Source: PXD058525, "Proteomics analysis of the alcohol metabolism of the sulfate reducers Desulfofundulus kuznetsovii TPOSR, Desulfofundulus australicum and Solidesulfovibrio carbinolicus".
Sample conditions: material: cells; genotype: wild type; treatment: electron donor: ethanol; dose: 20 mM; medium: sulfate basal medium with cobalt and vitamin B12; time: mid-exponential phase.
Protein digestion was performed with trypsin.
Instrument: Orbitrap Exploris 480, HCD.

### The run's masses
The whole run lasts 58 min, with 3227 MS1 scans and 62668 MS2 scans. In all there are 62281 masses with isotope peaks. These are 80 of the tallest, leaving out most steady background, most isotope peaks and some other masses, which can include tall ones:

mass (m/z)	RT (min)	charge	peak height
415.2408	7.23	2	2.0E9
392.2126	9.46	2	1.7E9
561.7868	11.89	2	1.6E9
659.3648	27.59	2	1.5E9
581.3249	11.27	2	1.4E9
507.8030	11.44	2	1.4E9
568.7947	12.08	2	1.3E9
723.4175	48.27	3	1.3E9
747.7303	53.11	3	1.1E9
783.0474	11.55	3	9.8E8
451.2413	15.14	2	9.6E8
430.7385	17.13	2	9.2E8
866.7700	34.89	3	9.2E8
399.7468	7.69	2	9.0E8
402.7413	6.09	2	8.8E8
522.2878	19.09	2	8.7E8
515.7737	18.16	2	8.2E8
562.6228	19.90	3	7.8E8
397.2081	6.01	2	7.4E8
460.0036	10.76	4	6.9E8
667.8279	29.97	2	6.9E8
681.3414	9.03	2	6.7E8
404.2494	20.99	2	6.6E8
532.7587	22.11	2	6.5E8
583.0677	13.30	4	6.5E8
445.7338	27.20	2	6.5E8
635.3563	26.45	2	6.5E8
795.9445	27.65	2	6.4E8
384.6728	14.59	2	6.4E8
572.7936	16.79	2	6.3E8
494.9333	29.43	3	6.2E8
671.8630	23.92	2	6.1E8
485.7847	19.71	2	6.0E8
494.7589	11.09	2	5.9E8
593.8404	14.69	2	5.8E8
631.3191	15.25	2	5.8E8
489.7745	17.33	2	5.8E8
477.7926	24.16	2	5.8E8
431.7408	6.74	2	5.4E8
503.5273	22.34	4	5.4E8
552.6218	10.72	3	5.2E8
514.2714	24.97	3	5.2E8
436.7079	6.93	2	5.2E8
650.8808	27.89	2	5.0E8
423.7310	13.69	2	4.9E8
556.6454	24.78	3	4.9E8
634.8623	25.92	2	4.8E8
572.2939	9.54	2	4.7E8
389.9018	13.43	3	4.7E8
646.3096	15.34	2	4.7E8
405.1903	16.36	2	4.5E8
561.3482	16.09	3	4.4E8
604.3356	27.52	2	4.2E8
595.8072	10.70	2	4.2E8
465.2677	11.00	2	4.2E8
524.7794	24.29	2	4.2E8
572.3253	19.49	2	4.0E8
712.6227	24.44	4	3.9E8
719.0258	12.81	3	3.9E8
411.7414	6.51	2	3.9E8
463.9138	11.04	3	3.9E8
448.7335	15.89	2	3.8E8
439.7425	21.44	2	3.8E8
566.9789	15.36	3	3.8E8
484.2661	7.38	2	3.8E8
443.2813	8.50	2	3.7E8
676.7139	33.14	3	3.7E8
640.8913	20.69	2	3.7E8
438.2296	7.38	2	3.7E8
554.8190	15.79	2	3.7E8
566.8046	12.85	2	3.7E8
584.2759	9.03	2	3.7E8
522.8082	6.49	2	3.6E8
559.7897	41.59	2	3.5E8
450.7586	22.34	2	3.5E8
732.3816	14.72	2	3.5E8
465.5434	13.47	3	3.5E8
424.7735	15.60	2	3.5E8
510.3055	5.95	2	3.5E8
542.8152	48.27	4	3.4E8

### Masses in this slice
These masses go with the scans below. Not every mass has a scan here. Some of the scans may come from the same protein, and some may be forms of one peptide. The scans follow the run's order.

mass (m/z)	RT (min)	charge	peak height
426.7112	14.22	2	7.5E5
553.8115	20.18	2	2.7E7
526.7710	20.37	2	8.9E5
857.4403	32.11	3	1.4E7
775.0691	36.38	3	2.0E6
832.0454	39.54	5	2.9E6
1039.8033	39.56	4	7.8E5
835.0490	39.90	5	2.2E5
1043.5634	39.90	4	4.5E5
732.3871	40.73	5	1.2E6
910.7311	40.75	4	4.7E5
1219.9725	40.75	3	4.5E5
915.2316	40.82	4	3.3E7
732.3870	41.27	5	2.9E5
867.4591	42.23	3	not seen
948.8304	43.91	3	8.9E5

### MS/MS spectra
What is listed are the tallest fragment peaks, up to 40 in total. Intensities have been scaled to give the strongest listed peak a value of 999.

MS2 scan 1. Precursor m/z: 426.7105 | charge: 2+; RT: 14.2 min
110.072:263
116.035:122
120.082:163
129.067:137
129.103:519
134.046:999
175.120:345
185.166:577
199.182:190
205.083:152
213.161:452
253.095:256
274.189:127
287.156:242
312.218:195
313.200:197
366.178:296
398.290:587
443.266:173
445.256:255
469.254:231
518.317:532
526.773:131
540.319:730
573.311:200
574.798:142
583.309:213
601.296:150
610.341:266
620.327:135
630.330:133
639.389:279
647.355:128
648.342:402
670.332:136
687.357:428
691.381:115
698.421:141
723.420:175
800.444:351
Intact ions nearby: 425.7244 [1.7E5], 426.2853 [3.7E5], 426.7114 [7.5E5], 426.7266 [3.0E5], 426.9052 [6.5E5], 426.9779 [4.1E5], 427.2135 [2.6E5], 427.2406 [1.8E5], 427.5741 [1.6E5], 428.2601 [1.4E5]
ID: KFDVTGAD - 40%
What each peak is:
110.072:263 (?)
116.035:122 (y(1)-H2O)
120.082:163 (immonium F)
129.067:137 (?)
129.103:519 (?)
134.046:999 (y(1))
175.120:345 (?)
185.166:577 (?)
199.182:190 (?)
205.083:152 (y(2))
213.161:452 (?)
253.095:256 (?)
274.189:127 (?)
287.156:242 (b(5)-H2O 2+)
312.218:195 (?)
313.200:197 (?)
366.178:296 (?)
398.290:587 (?)
443.266:173 (?)
445.256:255 (?)
469.254:231 (?)
518.317:532 (?)
526.773:131 (?)
540.319:730 (?)
573.311:200 (b(5)-H2O)
574.798:142 (?)
583.309:213 (?)
601.296:150 (?)
610.341:266 (?)
620.327:135 (?)
630.330:133 (b(6)-H2O)
639.389:279 (?)
647.355:128 (?)
648.342:402 (b(6))
670.332:136 (?)
687.357:428 (?)
691.381:115 (?)
698.421:141 (?)
723.420:175 (?)
800.444:351 (?)

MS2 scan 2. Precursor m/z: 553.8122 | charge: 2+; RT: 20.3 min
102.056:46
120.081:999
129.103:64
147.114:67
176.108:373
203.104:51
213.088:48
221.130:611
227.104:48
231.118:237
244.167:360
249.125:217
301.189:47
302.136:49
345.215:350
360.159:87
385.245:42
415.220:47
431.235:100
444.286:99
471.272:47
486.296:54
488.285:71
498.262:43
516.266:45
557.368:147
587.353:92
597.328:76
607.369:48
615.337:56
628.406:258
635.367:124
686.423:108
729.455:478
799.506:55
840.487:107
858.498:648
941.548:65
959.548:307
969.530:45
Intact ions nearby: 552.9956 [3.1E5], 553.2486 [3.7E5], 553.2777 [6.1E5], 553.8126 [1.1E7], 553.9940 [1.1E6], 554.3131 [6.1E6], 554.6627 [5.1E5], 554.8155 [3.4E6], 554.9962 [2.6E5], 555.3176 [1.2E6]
ID: FTETALVTPK - 99%
What each peak is:
102.056:46 (immonium E)
120.081:999 (immonium F)
129.103:64 (y(1)-H2O)
147.114:67 (y(1))
176.108:373 (?)
203.104:51 (?)
213.088:48 (?)
221.130:611 (a(2))
227.104:48 (?)
231.118:237 (b(2)-H2O)
244.167:360 (y(2))
249.125:217 (b(2))
301.189:47 (?)
302.136:49 (internal ETA)
345.215:350 (y(3))
360.159:87 (b(3)-H2O)
385.245:42 (internal TALV)
415.220:47 (internal ETAL)
431.235:100 (?)
444.286:99 (y(4))
471.272:47 (y(9)-H2O 2+)
486.296:54 (?)
488.285:71 (?)
498.262:43 (?)
516.266:45 (?)
557.368:147 (y(5))
587.353:92 (?)
597.328:76 (?)
607.369:48 (?)
615.337:56 (?)
628.406:258 (y(6))
635.367:124 (?)
686.423:108 (?)
729.455:478 (y(7))
799.506:55 (?)
840.487:107 (y(8)-H2O)
858.498:648 (y(8))
941.548:65 (?)
959.548:307 (y(9))
969.530:45 (?)

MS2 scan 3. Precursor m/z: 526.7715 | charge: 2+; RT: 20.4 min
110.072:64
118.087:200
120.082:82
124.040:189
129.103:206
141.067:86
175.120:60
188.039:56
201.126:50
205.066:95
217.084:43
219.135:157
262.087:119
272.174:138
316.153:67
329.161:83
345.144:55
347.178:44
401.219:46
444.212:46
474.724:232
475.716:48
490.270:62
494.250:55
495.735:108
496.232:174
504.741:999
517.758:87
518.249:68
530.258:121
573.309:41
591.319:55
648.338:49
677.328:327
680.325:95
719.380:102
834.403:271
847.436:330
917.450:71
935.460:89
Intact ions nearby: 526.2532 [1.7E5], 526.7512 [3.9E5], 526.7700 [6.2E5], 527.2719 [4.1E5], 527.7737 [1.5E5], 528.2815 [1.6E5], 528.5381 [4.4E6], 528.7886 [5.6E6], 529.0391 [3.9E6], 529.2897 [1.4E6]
ID: KFDVTGADTV - 99%
What each peak is:
110.072:64 (?)
118.087:200 (y(1))
120.082:82 (immonium F)
124.040:189 (?)
129.103:206 (?)
141.067:86 (?)
175.120:60 (?)
188.039:56 (?)
201.126:50 (y(2)-H2O)
205.066:95 (?)
217.084:43 (?)
219.135:157 (y(2))
262.087:119 (?)
272.174:138 (?)
316.153:67 (y(3)-H2O)
329.161:83 (?)
345.144:55 (internal TGAD)
347.178:44 (?)
401.219:46 (?)
444.212:46 (y(5)-H2O)
474.724:232 (?)
475.716:48 (?)
490.270:62 (b(4))
494.250:55 (?)
495.735:108 (?)
496.232:174 (?)
504.741:999 (?)
517.758:87 (parent-H2O 2+)
518.249:68 (?)
530.258:121 (?)
573.309:41 (b(5)-H2O)
591.319:55 (b(5))
648.338:49 (b(6))
677.328:327 (?)
680.325:95 (?)
719.380:102 (b(7))
834.403:271 (b(8))
847.436:330 (?)
917.450:71 (b(9)-H2O)
935.460:89 (b(9))

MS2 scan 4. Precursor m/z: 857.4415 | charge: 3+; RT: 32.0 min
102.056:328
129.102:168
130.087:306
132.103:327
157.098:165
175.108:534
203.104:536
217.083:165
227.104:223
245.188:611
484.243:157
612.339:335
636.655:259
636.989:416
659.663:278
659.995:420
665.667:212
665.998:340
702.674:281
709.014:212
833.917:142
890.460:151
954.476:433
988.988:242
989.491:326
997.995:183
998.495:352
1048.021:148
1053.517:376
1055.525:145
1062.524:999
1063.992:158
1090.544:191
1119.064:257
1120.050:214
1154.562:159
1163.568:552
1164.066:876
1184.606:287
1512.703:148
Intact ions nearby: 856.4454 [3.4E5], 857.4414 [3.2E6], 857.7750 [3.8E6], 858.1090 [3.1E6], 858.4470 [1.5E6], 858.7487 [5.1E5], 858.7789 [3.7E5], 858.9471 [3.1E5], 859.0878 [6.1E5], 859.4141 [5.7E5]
ID: TTPEGSIKPFEGKPEPGDLESELL - 60%
What each peak is:
102.056:328 (immonium E)
129.102:168 (?)
130.087:306 (?)
132.103:327 (y(1))
157.098:165 (?)
175.108:534 (a(2))
203.104:536 (b(2))
217.083:165 (?)
227.104:223 (?)
245.188:611 (y(2))
484.243:157 (internal PEGSI)
612.339:335 (internal PEGSIK)
636.655:259 (?)
636.989:416 (?)
659.663:278 (?)
659.995:420 (?)
665.667:212 (?)
665.998:340 (?)
702.674:281 (?)
709.014:212 (?)
833.917:142 (?)
890.460:151 (?)
954.476:433 (y(9)-H2O)
988.988:242 (?)
989.491:326 (?)
997.995:183 (?)
998.495:352 (?)
1048.021:148 (?)
1053.517:376 (?)
1055.525:145 (b(20) 2+)
1062.524:999 (?)
1063.992:158 (?)
1090.544:191 (?)
1119.064:257 (?)
1120.050:214 (?)
1154.562:159 (b(22)-H2O 2+)
1163.568:552 (b(22) 2+)
1164.066:876 (b(22) 2+ M+1)
1184.606:287 (y(22) 2+)
1512.703:148 (?)

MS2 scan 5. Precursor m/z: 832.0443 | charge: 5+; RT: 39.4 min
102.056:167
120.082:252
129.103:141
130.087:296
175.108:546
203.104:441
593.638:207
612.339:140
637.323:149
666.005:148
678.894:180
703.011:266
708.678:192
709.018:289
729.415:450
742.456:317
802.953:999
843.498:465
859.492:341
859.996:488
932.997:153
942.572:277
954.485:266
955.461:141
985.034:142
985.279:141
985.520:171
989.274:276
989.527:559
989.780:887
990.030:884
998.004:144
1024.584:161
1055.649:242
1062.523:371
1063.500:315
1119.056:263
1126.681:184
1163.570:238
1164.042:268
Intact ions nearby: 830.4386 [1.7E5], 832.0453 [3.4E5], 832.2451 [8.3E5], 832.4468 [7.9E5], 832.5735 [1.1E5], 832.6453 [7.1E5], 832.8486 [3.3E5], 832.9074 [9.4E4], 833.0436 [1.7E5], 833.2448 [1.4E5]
ID: TTPEGSIKPFEGKPEPGDLESELLFTETALVTPKEALGK - 90%
What each peak is:
102.056:167 (immonium E)
120.082:252 (immonium F)
129.103:141 (y(1)-H2O)
130.087:296 (y(1)-NH3)
175.108:546 (a(2))
203.104:441 (b(2))
593.638:207 (?)
612.339:140 (internal PEGSIK)
637.323:149 (?)
666.005:148 (?)
678.894:180 (y(13) 2+)
703.011:266 (?)
708.678:192 (?)
709.018:289 (?)
729.415:450 (y(14) 2+)
742.456:317 (y(7))
802.953:999 (y(15) 2+)
843.498:465 (y(8))
859.492:341 (y(16) 2+)
859.996:488 (y(16) 2+ M+1)
932.997:153 (?)
942.572:277 (y(9))
954.485:266 (?)
955.461:141 (?)
985.034:142 (?)
985.279:141 (?)
985.520:171 (?)
989.274:276 (?)
989.527:559 (?)
989.780:887 (?)
990.030:884 (?)
998.004:144 (?)
1024.584:161 (?)
1055.649:242 (y(10))
1062.523:371 (?)
1063.500:315 (?)
1119.056:263 (?)
1126.681:184 (y(11))
1163.570:238 (b(22) 2+)
1164.042:268 (?)

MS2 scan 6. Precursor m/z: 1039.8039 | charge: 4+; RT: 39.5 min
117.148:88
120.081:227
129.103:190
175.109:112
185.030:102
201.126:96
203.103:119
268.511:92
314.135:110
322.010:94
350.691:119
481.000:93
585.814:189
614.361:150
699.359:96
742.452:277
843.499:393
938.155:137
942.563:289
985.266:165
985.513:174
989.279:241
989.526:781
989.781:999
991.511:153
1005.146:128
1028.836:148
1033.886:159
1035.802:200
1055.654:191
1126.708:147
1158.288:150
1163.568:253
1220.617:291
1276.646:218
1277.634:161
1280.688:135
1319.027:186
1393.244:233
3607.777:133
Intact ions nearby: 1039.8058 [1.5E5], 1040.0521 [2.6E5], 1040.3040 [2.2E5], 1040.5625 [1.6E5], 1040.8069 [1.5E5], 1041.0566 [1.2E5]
The same neutral mass as scan 5, at another charge and at about the same time. The peaks in common include scan 5's b(2), b(22) 2+, y(7), y(8), y(9) and y(10).
ID: TTPEGSIKPFEGKPEPGDLESELLFTETALVTPKEALGK - 60%
What each peak is:
117.148:88 (?)
120.081:227 (immonium F)
129.103:190 (y(1)-H2O)
175.109:112 (a(2))
185.030:102 (?)
201.126:96 (?)
203.103:119 (b(2))
268.511:92 (?)
314.135:110 (?)
322.010:94 (?)
350.691:119 (?)
481.000:93 (?)
585.814:189 (?)
614.361:150 (y(12) 2+)
699.359:96 (?)
742.452:277 (y(7))
843.499:393 (y(8))
938.155:137 (?)
942.563:289 (y(9))
985.266:165 (?)
985.513:174 (?)
989.279:241 (y(37) 4+)
989.526:781 (y(37) 4+ M+1)
989.781:999 (y(37) 4+ M+2)
991.511:153 (?)
1005.146:128 (?)
1028.836:148 (?)
1033.886:159 (?)
1035.802:200 (?)
1055.654:191 (y(10))
1126.708:147 (y(11))
1158.288:150 (?)
1163.568:253 (b(22) 2+)
1220.617:291 (?)
1276.646:218 (b(24) 2+)
1277.634:161 (?)
1280.688:135 (?)
1319.027:186 (?)
1393.244:233 (?)
3607.777:133 (?)

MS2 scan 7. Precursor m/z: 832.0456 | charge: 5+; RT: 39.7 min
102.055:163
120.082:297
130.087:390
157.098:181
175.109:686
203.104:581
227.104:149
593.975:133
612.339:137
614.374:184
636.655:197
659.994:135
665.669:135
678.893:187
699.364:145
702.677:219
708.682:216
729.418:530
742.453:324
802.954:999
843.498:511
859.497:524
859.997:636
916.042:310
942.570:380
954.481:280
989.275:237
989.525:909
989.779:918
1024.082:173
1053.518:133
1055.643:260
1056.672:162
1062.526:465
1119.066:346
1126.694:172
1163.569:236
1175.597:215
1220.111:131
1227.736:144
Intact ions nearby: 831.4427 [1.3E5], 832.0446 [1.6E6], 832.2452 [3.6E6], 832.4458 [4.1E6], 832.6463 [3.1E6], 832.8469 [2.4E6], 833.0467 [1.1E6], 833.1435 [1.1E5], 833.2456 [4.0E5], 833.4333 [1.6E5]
The same precursor as scan 5 and at about the same time. The peaks in common include scan 5's y(8), y(9), y(10), y(11), y(13) 2+, y(14) 2+, y(15) 2+ and y(16) 2+.
ID: TTPEGSIKPFEGKPEPGDLESELLFTETALVTPKEALGK - 90%
What each peak is:
102.055:163 (immonium E)
120.082:297 (immonium F)
130.087:390 (y(1)-NH3)
157.098:181 (?)
175.109:686 (a(2))
203.104:581 (b(2))
227.104:149 (internal PE)
593.975:133 (?)
612.339:137 (internal PEGSIK)
614.374:184 (y(12) 2+)
636.655:197 (?)
659.994:135 (?)
665.669:135 (?)
678.893:187 (y(13) 2+)
699.364:145 (?)
702.677:219 (?)
708.682:216 (?)
729.418:530 (y(14) 2+)
742.453:324 (y(7))
802.954:999 (y(15) 2+)
843.498:511 (y(8))
859.497:524 (y(16) 2+)
859.997:636 (y(16) 2+ M+1)
916.042:310 (y(17) 2+)
942.570:380 (y(9))
954.481:280 (?)
989.275:237 (?)
989.525:909 (?)
989.779:918 (?)
1024.082:173 (y(19) 2+)
1053.518:133 (?)
1055.643:260 (y(10))
1056.672:162 (?)
1062.526:465 (?)
1119.066:346 (?)
1126.694:172 (y(11))
1163.569:236 (b(22) 2+)
1175.597:215 (?)
1220.111:131 (b(23) 2+)
1227.736:144 (y(12))

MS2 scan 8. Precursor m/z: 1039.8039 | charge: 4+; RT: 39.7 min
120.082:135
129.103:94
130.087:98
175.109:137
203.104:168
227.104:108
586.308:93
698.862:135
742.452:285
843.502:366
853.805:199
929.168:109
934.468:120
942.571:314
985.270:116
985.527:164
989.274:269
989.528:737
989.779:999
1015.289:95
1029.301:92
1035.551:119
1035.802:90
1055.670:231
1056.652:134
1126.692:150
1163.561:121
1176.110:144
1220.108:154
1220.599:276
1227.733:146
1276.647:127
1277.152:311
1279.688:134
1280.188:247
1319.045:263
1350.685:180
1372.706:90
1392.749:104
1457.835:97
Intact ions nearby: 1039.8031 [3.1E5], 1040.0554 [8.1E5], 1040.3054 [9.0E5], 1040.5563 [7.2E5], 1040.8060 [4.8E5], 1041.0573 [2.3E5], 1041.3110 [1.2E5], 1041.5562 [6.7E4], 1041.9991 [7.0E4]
The same neutral mass as scan 5, at another charge and at about the same time. The peaks in common include that scan's b(2), b(22) 2+, y(7), y(8), y(9), y(10) and y(11).
ID: TTPEGSIKPFEGKPEPGDLESELLFTETALVTPKEALGK - 90%
What each peak is:
120.082:135 (immonium F)
129.103:94 (y(1)-H2O)
130.087:98 (y(1)-NH3)
175.109:137 (a(2))
203.104:168 (b(2))
227.104:108 (?)
586.308:93 (?)
698.862:135 (?)
742.452:285 (y(7))
843.502:366 (y(8))
853.805:199 (?)
929.168:109 (?)
934.468:120 (b(18) 2+)
942.571:314 (y(9))
985.270:116 (?)
985.527:164 (?)
989.274:269 (y(37) 4+)
989.528:737 (y(37) 4+ M+1)
989.779:999 (y(37) 4+ M+2)
1015.289:95 (?)
1029.301:92 (?)
1035.551:119 (parent-NH3 4+)
1035.802:90 (parent-NH3 4+ M+1)
1055.670:231 (y(10))
1056.652:134 (?)
1126.692:150 (y(11))
1163.561:121 (b(22) 2+)
1176.110:144 (?)
1220.108:154 (b(23) 2+)
1220.599:276 (b(23) 2+ M+1)
1227.733:146 (y(12))
1276.647:127 (b(24) 2+)
1277.152:311 (b(24) 2+ M+1)
1279.688:134 (y(24) 2+)
1280.188:247 (y(24) 2+ M+1)
1319.045:263 (?)
1350.685:180 (?)
1372.706:90 (b(13))
1392.749:104 (y(26) 2+)
1457.835:97 (y(14))

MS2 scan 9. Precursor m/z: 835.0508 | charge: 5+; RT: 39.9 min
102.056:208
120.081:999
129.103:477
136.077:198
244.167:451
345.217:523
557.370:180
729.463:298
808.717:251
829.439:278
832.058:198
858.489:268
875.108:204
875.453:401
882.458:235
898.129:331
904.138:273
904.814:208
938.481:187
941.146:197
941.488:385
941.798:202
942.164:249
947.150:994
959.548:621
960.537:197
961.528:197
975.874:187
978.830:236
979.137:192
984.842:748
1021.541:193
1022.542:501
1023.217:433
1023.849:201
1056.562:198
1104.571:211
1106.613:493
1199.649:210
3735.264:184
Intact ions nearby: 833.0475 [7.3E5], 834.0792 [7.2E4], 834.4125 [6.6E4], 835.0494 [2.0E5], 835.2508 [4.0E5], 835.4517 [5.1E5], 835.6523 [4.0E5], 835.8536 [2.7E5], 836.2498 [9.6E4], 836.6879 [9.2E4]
Against scan 2, this peptide measures about 3064.61 Da heavier. The peaks in common include that scan's y(2), y(3), y(5), y(7), y(8) and y(9).
ID: FPIRTTPEGSIKPFEGKPEPGDLESELLFTETALVTPK - 90%
What each peak is:
102.056:208 (immonium E)
120.081:999 (immonium F)
129.103:477 (y(1)-H2O)
136.077:198 (?)
244.167:451 (y(2))
345.217:523 (y(3))
557.370:180 (y(5))
729.463:298 (y(7))
808.717:251 (?)
829.439:278 (?)
832.058:198 (?)
858.489:268 (y(8))
875.108:204 (b(24) 3+)
875.453:401 (?)
882.458:235 (?)
898.129:331 (?)
904.138:273 (b(25) 3+)
904.814:208 (?)
938.481:187 (?)
941.146:197 (?)
941.488:385 (?)
941.798:202 (?)
942.164:249 (?)
947.150:994 (b(26) 3+)
959.548:621 (y(9))
960.537:197 (?)
961.528:197 (?)
975.874:187 (?)
978.830:236 (?)
979.137:192 (?)
984.842:748 (b(27) 3+)
1021.541:193 (y(19)-H2O 2+)
1022.542:501 (b(28) 3+)
1023.217:433 (?)
1023.849:201 (?)
1056.562:198 (b(19) 2+)
1104.571:211 (?)
1106.613:493 (y(10))
1199.649:210 (b(11))
3735.264:184 (?)

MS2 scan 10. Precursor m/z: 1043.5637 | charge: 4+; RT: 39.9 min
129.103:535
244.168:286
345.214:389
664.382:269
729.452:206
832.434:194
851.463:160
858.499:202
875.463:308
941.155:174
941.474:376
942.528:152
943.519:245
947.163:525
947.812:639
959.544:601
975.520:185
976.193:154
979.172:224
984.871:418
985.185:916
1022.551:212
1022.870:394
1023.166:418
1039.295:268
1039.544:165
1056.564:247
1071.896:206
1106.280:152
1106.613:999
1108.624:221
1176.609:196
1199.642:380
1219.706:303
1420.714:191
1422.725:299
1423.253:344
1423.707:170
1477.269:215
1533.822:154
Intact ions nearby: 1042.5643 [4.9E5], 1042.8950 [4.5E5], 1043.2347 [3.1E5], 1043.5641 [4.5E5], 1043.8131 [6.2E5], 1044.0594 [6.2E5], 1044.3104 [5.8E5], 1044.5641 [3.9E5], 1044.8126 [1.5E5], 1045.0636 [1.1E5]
Same neutral mass as scan 9, at another charge and at about the same time. The peaks in common include that scan's b(19) 2+, b(28) 3+, y(2), y(3), y(7), y(8), y(9) and y(10).
ID: FPIRTTPEGSIKPFEGKPEPGDLESELLFTETALVTPK - 90%
What each peak is:
129.103:535 (y(1)-H2O)
244.168:286 (y(2))
345.214:389 (y(3))
664.382:269 (b(12) 2+)
729.452:206 (y(7))
832.434:194 (?)
851.463:160 (?)
858.499:202 (y(8))
875.463:308 (?)
941.155:174 (?)
941.474:376 (?)
942.528:152 (y(9)-NH3)
943.519:245 (b(17) 2+)
947.163:525 (?)
947.812:639 (?)
959.544:601 (y(9))
975.520:185 (?)
976.193:154 (?)
979.172:224 (?)
984.871:418 (?)
985.185:916 (?)
1022.551:212 (b(28) 3+)
1022.870:394 (?)
1023.166:418 (?)
1039.295:268 (parent-NH3 4+)
1039.544:165 (parent-NH3 4+ M+1)
1056.564:247 (b(19) 2+)
1071.896:206 (?)
1106.280:152 (?)
1106.613:999 (y(10))
1108.624:221 (?)
1176.609:196 (?)
1199.642:380 (b(11))
1219.706:303 (y(11))
1420.714:191 (?)
1422.725:299 (y(26) 2+)
1423.253:344 (?)
1423.707:170 (?)
1477.269:215 (?)
1533.822:154 (?)

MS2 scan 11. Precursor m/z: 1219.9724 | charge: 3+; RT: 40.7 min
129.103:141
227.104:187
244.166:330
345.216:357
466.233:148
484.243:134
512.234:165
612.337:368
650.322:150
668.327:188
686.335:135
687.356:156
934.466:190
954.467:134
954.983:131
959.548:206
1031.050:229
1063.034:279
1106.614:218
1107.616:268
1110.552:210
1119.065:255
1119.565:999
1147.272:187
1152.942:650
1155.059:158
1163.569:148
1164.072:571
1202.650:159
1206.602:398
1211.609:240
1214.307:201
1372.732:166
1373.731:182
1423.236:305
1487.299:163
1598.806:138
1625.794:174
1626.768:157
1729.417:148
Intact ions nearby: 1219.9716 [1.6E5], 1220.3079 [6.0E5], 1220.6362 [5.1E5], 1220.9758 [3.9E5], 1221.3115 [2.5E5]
Against scan 5, this peptide measures about 498.29 Da lighter. Recurring here: that scan's b(22) 2+. Moved by the same mass: that scan's y(7) to 244.17 (y(2) here), y(8) to 345.22 (y(3) here).
ID: TTPEGSIKPFEGKPEPGDLESELLFTETALVTPK - 90%
What each peak is:
129.103:141 (y(1)-H2O)
227.104:187 (?)
244.166:330 (y(2))
345.216:357 (y(3))
466.233:148 (?)
484.243:134 (internal PEGSI)
512.234:165 (?)
612.337:368 (internal PEGSIK)
650.322:150 (?)
668.327:188 (b(7)-H2O)
686.335:135 (b(7))
687.356:156 (?)
934.466:190 (b(18) 2+)
954.467:134 (?)
954.983:131 (?)
959.548:206 (y(9))
1031.050:229 (?)
1063.034:279 (?)
1106.614:218 (y(10))
1107.616:268 (y(10) M+1)
1110.552:210 (?)
1119.065:255 (?)
1119.565:999 (?)
1147.272:187 (?)
1152.942:650 (?)
1155.059:158 (b(22)-NH3 2+)
1163.569:148 (b(22) 2+)
1164.072:571 (?)
1202.650:159 (?)
1206.602:398 (?)
1211.609:240 (b(23)-NH3 2+)
1214.307:201 (parent-NH3 3+)
1372.732:166 (b(13))
1373.731:182 (b(13) M+1)
1423.236:305 (?)
1487.299:163 (?)
1598.806:138 (b(15))
1625.794:174 (?)
1626.768:157 (?)
1729.417:148 (?)

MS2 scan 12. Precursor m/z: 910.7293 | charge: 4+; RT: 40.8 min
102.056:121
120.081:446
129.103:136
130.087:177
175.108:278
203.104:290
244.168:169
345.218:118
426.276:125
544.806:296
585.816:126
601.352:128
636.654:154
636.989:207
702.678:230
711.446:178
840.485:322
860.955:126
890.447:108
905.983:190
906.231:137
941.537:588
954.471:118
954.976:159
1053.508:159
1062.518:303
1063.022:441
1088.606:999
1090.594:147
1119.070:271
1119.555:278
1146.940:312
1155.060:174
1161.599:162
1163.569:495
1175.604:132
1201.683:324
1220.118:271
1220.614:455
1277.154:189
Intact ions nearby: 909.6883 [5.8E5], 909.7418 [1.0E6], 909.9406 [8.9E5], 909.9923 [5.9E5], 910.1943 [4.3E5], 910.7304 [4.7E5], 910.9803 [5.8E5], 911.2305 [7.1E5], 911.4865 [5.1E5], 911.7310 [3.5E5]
ID: TTPEGSIKPFEGKPEPGDLESELLFTET[Dehydrated]ALVTPK - 25% / TTPEGSIKPFEGKPEPGDLESELLFTETALVT[Dehydrated]PK - 5%
Localization is not certain.
What each peak is, taking the likeliest candidate:
102.056:121 (immonium E)
120.081:446 (immonium F)
129.103:136 (y(1)-H2O)
130.087:177 (y(1)-NH3)
175.108:278 (a(2))
203.104:290 (b(2))
244.168:169 (y(2))
345.218:118 (y(3))
426.276:125 (y(4)-H2O)
544.806:296 (y(10) 2+)
585.816:126 (?)
601.352:128 (y(11) 2+)
636.654:154 (?)
636.989:207 (?)
702.678:230 (?)
711.446:178 (y(7))
840.485:322 (y(8))
860.955:126 (?)
890.447:108 (?)
905.983:190 (?)
906.231:137 (parent-H2O 4+)
941.537:588 (y(9))
954.471:118 (?)
954.976:159 (?)
1053.508:159 (?)
1062.518:303 (?)
1063.022:441 (?)
1088.606:999 (y(10))
1090.594:147 (?)
1119.070:271 (?)
1119.555:278 (?)
1146.940:312 (?)
1155.060:174 (b(22)-NH3 2+)
1161.599:162 (?)
1163.569:495 (b(22) 2+)
1175.604:132 (?)
1201.683:324 (y(11))
1220.118:271 (b(23) 2+)
1220.614:455 (b(23) 2+ M+1)
1277.154:189 (?)

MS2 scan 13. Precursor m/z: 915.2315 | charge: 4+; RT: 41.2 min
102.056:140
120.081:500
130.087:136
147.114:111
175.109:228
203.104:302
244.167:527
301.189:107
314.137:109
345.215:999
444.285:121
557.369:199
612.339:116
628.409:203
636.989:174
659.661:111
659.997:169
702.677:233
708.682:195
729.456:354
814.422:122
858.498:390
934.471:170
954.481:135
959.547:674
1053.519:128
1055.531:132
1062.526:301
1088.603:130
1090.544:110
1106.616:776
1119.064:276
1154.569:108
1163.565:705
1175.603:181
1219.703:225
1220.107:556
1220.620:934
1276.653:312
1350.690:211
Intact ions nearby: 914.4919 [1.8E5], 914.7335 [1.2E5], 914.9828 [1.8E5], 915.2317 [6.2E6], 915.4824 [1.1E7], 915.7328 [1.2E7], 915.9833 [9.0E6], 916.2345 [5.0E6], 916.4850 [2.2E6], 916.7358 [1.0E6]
The same neutral mass as scan 11, at another charge and at about the same time. Recurring here: scan 11's b(18) 2+, b(22) 2+, y(2), y(3), y(9) and y(10).
ID: TTPEGSIKPFEGKPEPGDLESELLFTETALVTPK - 90%
What each peak is:
102.056:140 (immonium E)
120.081:500 (immonium F)
130.087:136 (y(1)-NH3)
147.114:111 (y(1))
175.109:228 (a(2))
203.104:302 (b(2))
244.167:527 (y(2))
301.189:107 (?)
314.137:109 (?)
345.215:999 (y(3))
444.285:121 (y(4))
557.369:199 (y(5))
612.339:116 (internal PEGSIK)
628.409:203 (y(6))
636.989:174 (?)
659.661:111 (?)
659.997:169 (?)
702.677:233 (?)
708.682:195 (?)
729.456:354 (y(7))
814.422:122 (?)
858.498:390 (y(8))
934.471:170 (b(18) 2+)
954.481:135 (?)
959.547:674 (y(9))
1053.519:128 (?)
1055.531:132 (b(20) 2+)
1062.526:301 (?)
1088.603:130 (y(10)-H2O)
1090.544:110 (?)
1106.616:776 (y(10))
1119.064:276 (?)
1154.569:108 (b(22)-H2O 2+)
1163.565:705 (b(22) 2+)
1175.603:181 (?)
1219.703:225 (y(11))
1220.107:556 (b(23) 2+)
1220.620:934 (?)
1276.653:312 (b(24) 2+)
1350.690:211 (?)

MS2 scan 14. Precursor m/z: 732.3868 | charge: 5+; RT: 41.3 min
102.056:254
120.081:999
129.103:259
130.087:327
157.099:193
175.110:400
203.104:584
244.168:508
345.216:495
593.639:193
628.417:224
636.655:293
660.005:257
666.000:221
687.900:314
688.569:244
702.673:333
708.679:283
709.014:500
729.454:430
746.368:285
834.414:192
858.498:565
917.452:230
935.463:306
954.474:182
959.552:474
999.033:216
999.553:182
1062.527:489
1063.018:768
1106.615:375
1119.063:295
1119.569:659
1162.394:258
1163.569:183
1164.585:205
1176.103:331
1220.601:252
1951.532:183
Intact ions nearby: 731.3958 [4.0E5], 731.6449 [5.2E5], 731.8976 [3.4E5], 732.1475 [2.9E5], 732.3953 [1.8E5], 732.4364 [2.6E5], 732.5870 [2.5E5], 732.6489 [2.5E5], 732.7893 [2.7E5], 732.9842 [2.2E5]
The same neutral mass as scan 13, in a different charge state and at about the same time. Recurring here: that scan's b(2), b(22) 2+, y(2), y(3), y(7), y(8), y(9) and y(10).
ID: TTPEGSIKPFEGKPEPGDLESELLFTETALVTPK - 60%
What each peak is:
102.056:254 (immonium E)
120.081:999 (immonium F)
129.103:259 (y(1)-H2O)
130.087:327 (y(1)-NH3)
157.099:193 (?)
175.110:400 (a(2))
203.104:584 (b(2))
244.168:508 (y(2))
345.216:495 (y(3))
593.639:193 (?)
628.417:224 (?)
636.655:293 (?)
660.005:257 (?)
666.000:221 (?)
687.900:314 (?)
688.569:244 (?)
702.673:333 (?)
708.679:283 (?)
709.014:500 (?)
729.454:430 (y(7))
746.368:285 (?)
834.414:192 (?)
858.498:565 (y(8))
917.452:230 (?)
935.463:306 (?)
954.474:182 (?)
959.552:474 (y(9))
999.033:216 (?)
999.553:182 (?)
1062.527:489 (?)
1063.018:768 (?)
1106.615:375 (y(10))
1119.063:295 (?)
1119.569:659 (?)
1162.394:258 (?)
1163.569:183 (b(22) 2+)
1164.585:205 (?)
1176.103:331 (?)
1220.601:252 (?)
1951.532:183 (?)

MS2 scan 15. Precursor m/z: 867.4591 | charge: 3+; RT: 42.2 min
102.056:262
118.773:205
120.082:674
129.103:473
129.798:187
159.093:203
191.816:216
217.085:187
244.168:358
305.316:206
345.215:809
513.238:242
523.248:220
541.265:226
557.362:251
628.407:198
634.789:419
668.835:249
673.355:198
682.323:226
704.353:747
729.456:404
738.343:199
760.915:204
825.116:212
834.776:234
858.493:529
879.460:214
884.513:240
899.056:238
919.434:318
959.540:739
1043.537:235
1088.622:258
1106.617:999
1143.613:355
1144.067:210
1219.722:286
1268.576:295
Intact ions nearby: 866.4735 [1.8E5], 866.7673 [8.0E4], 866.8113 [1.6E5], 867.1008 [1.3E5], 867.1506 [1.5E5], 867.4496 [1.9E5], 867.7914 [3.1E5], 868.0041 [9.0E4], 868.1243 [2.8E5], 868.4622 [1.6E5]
Against scan 11, the neutral mass is about 1057.54 Da lighter. Recurring here: scan 11's y(2), y(3), y(9) and y(10). Shifted by that mass, divided by the ion's charge: that scan's b(15) to 541.27 (b(5) here), b(22) 2+ to 634.79 (b(12) 2+ here).
ID: EGKPEPGDLESELLFTETALVTPK - 90%
What each peak is:
102.056:262 (a(1))
118.773:205 (?)
120.082:674 (immonium F)
129.103:473 (y(1)-H2O)
129.798:187 (?)
159.093:203 (?)
191.816:216 (?)
217.085:187 (internal ES)
244.168:358 (y(2))
305.316:206 (?)
345.215:809 (y(3))
513.238:242 (?)
523.248:220 (b(5)-H2O)
541.265:226 (b(5))
557.362:251 (y(5))
628.407:198 (y(6))
634.789:419 (b(12) 2+)
668.835:249 (?)
673.355:198 (?)
682.323:226 (b(13)-H2O 2+)
704.353:747 (?)
729.456:404 (y(7))
738.343:199 (?)
760.915:204 (?)
825.116:212 (?)
834.776:234 (?)
858.493:529 (y(8))
879.460:214 (?)
884.513:240 (?)
899.056:238 (?)
919.434:318 (?)
959.540:739 (y(9))
1043.537:235 (?)
1088.622:258 (y(10)-H2O)
1106.617:999 (y(10))
1143.613:355 (y(21) 2+)
1144.067:210 (?)
1219.722:286 (?)
1268.576:295 (b(12))

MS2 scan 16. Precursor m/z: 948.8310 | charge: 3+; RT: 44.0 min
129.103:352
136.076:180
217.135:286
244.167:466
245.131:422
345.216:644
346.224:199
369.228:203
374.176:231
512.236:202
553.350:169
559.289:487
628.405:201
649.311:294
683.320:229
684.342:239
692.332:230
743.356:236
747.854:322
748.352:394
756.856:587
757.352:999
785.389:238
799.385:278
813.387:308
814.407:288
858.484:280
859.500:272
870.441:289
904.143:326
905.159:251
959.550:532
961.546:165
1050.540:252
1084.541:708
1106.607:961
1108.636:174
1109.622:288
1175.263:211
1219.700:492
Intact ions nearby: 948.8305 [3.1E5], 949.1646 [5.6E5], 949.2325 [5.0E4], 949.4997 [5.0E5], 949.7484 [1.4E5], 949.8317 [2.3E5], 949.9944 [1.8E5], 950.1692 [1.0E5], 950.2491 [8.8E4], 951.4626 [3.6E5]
Relative to scan 15, the neutral mass is about 244.12 Da heavier. Recurring here: that scan's y(2), y(3), y(6), y(8), y(9) and y(10). Moved by the same mass, divided by the ion's charge: scan 15's b(5) to 785.39 (b(7) here), b(12) 2+ to 756.86 (b(14) 2+ here).
ID: PFEGKPEPGDLESELLFTETALVTPK - 99%
What each peak is:
129.103:352 (y(1)-H2O)
136.076:180 (?)
217.135:286 (a(2))
244.167:466 (y(2))
245.131:422 (b(2))
345.216:644 (y(3))
346.224:199 (?)
369.228:203 (?)
374.176:231 (b(3))
512.236:202 (internal PGDLE)
553.350:169 (?)
559.289:487 (b(5))
628.405:201 (y(6))
649.311:294 (?)
683.320:229 (b(13)-H2O 2+)
684.342:239 (?)
692.332:230 (b(13) 2+)
743.356:236 (?)
747.854:322 (b(14)-H2O 2+)
748.352:394 (b(14)-NH3 2+)
756.856:587 (b(14) 2+)
757.352:999 (b(14) 2+ M+1)
785.389:238 (b(7))
799.385:278 (?)
813.387:308 (b(15) 2+)
814.407:288 (?)
858.484:280 (y(8))
859.500:272 (?)
870.441:289 (?)
904.143:326 (?)
905.159:251 (?)
959.550:532 (y(9))
961.546:165 (?)
1050.540:252 (?)
1084.541:708 (?)
1106.607:961 (y(10))
1108.636:174 (?)
1109.622:288 (?)
1175.263:211 (?)
1219.700:492 (y(11))

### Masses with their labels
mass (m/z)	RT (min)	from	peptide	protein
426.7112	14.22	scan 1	KFDVTGAD (only a guess)	aprB, if the peptide is right
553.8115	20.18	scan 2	FTETALVTPK	aprB
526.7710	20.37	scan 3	KFDVTGADTV	aprB
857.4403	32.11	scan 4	TTPEGSIKPFEGKPEPGDLESELL (uncertain)	aprB, if the peptide is right
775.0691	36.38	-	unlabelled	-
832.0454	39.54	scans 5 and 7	TTPEGSIKPFEGKPEPGDLESELLFTETALVTPKEALGK	aprB
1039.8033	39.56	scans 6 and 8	TTPEGSIKPFEGKPEPGDLESELLFTETALVTPKEALGK	aprB
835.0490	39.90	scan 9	FPIRTTPEGSIKPFEGKPEPGDLESELLFTETALVTPK	aprB
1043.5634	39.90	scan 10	FPIRTTPEGSIKPFEGKPEPGDLESELLFTETALVTPK	aprB
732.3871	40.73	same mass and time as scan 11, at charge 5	TTPEGSIKPFEGKPEPGDLESELLFTETALVTPK	aprB
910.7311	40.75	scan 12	TTPEGSIKPFEGKPEPGDLESELLFTET[Dehydrated]ALVTPK (only a guess)	aprB, if the peptide is right
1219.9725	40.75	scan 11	TTPEGSIKPFEGKPEPGDLESELLFTETALVTPK	aprB
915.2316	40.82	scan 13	TTPEGSIKPFEGKPEPGDLESELLFTETALVTPK	aprB
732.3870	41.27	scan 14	TTPEGSIKPFEGKPEPGDLESELLFTETALVTPK (uncertain)	aprB, if the peptide is right
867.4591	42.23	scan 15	EGKPEPGDLESELLFTETALVTPK	aprB
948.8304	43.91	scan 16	PFEGKPEPGDLESELLFTETALVTPK	aprB

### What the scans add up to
- Scans 2, 3, 5, 7, 8, 9, 10, 11, 13, 15 and 16: 7 peptides of Adenylyl-sulfate reductase subunit beta (aprB, A0A4P6HNY9, Solidesulfovibrio carbinolicus). These scans cover residues 102-154 of its 163 residues. Scans 1, 4, 6, 12 and 14 may belong here too.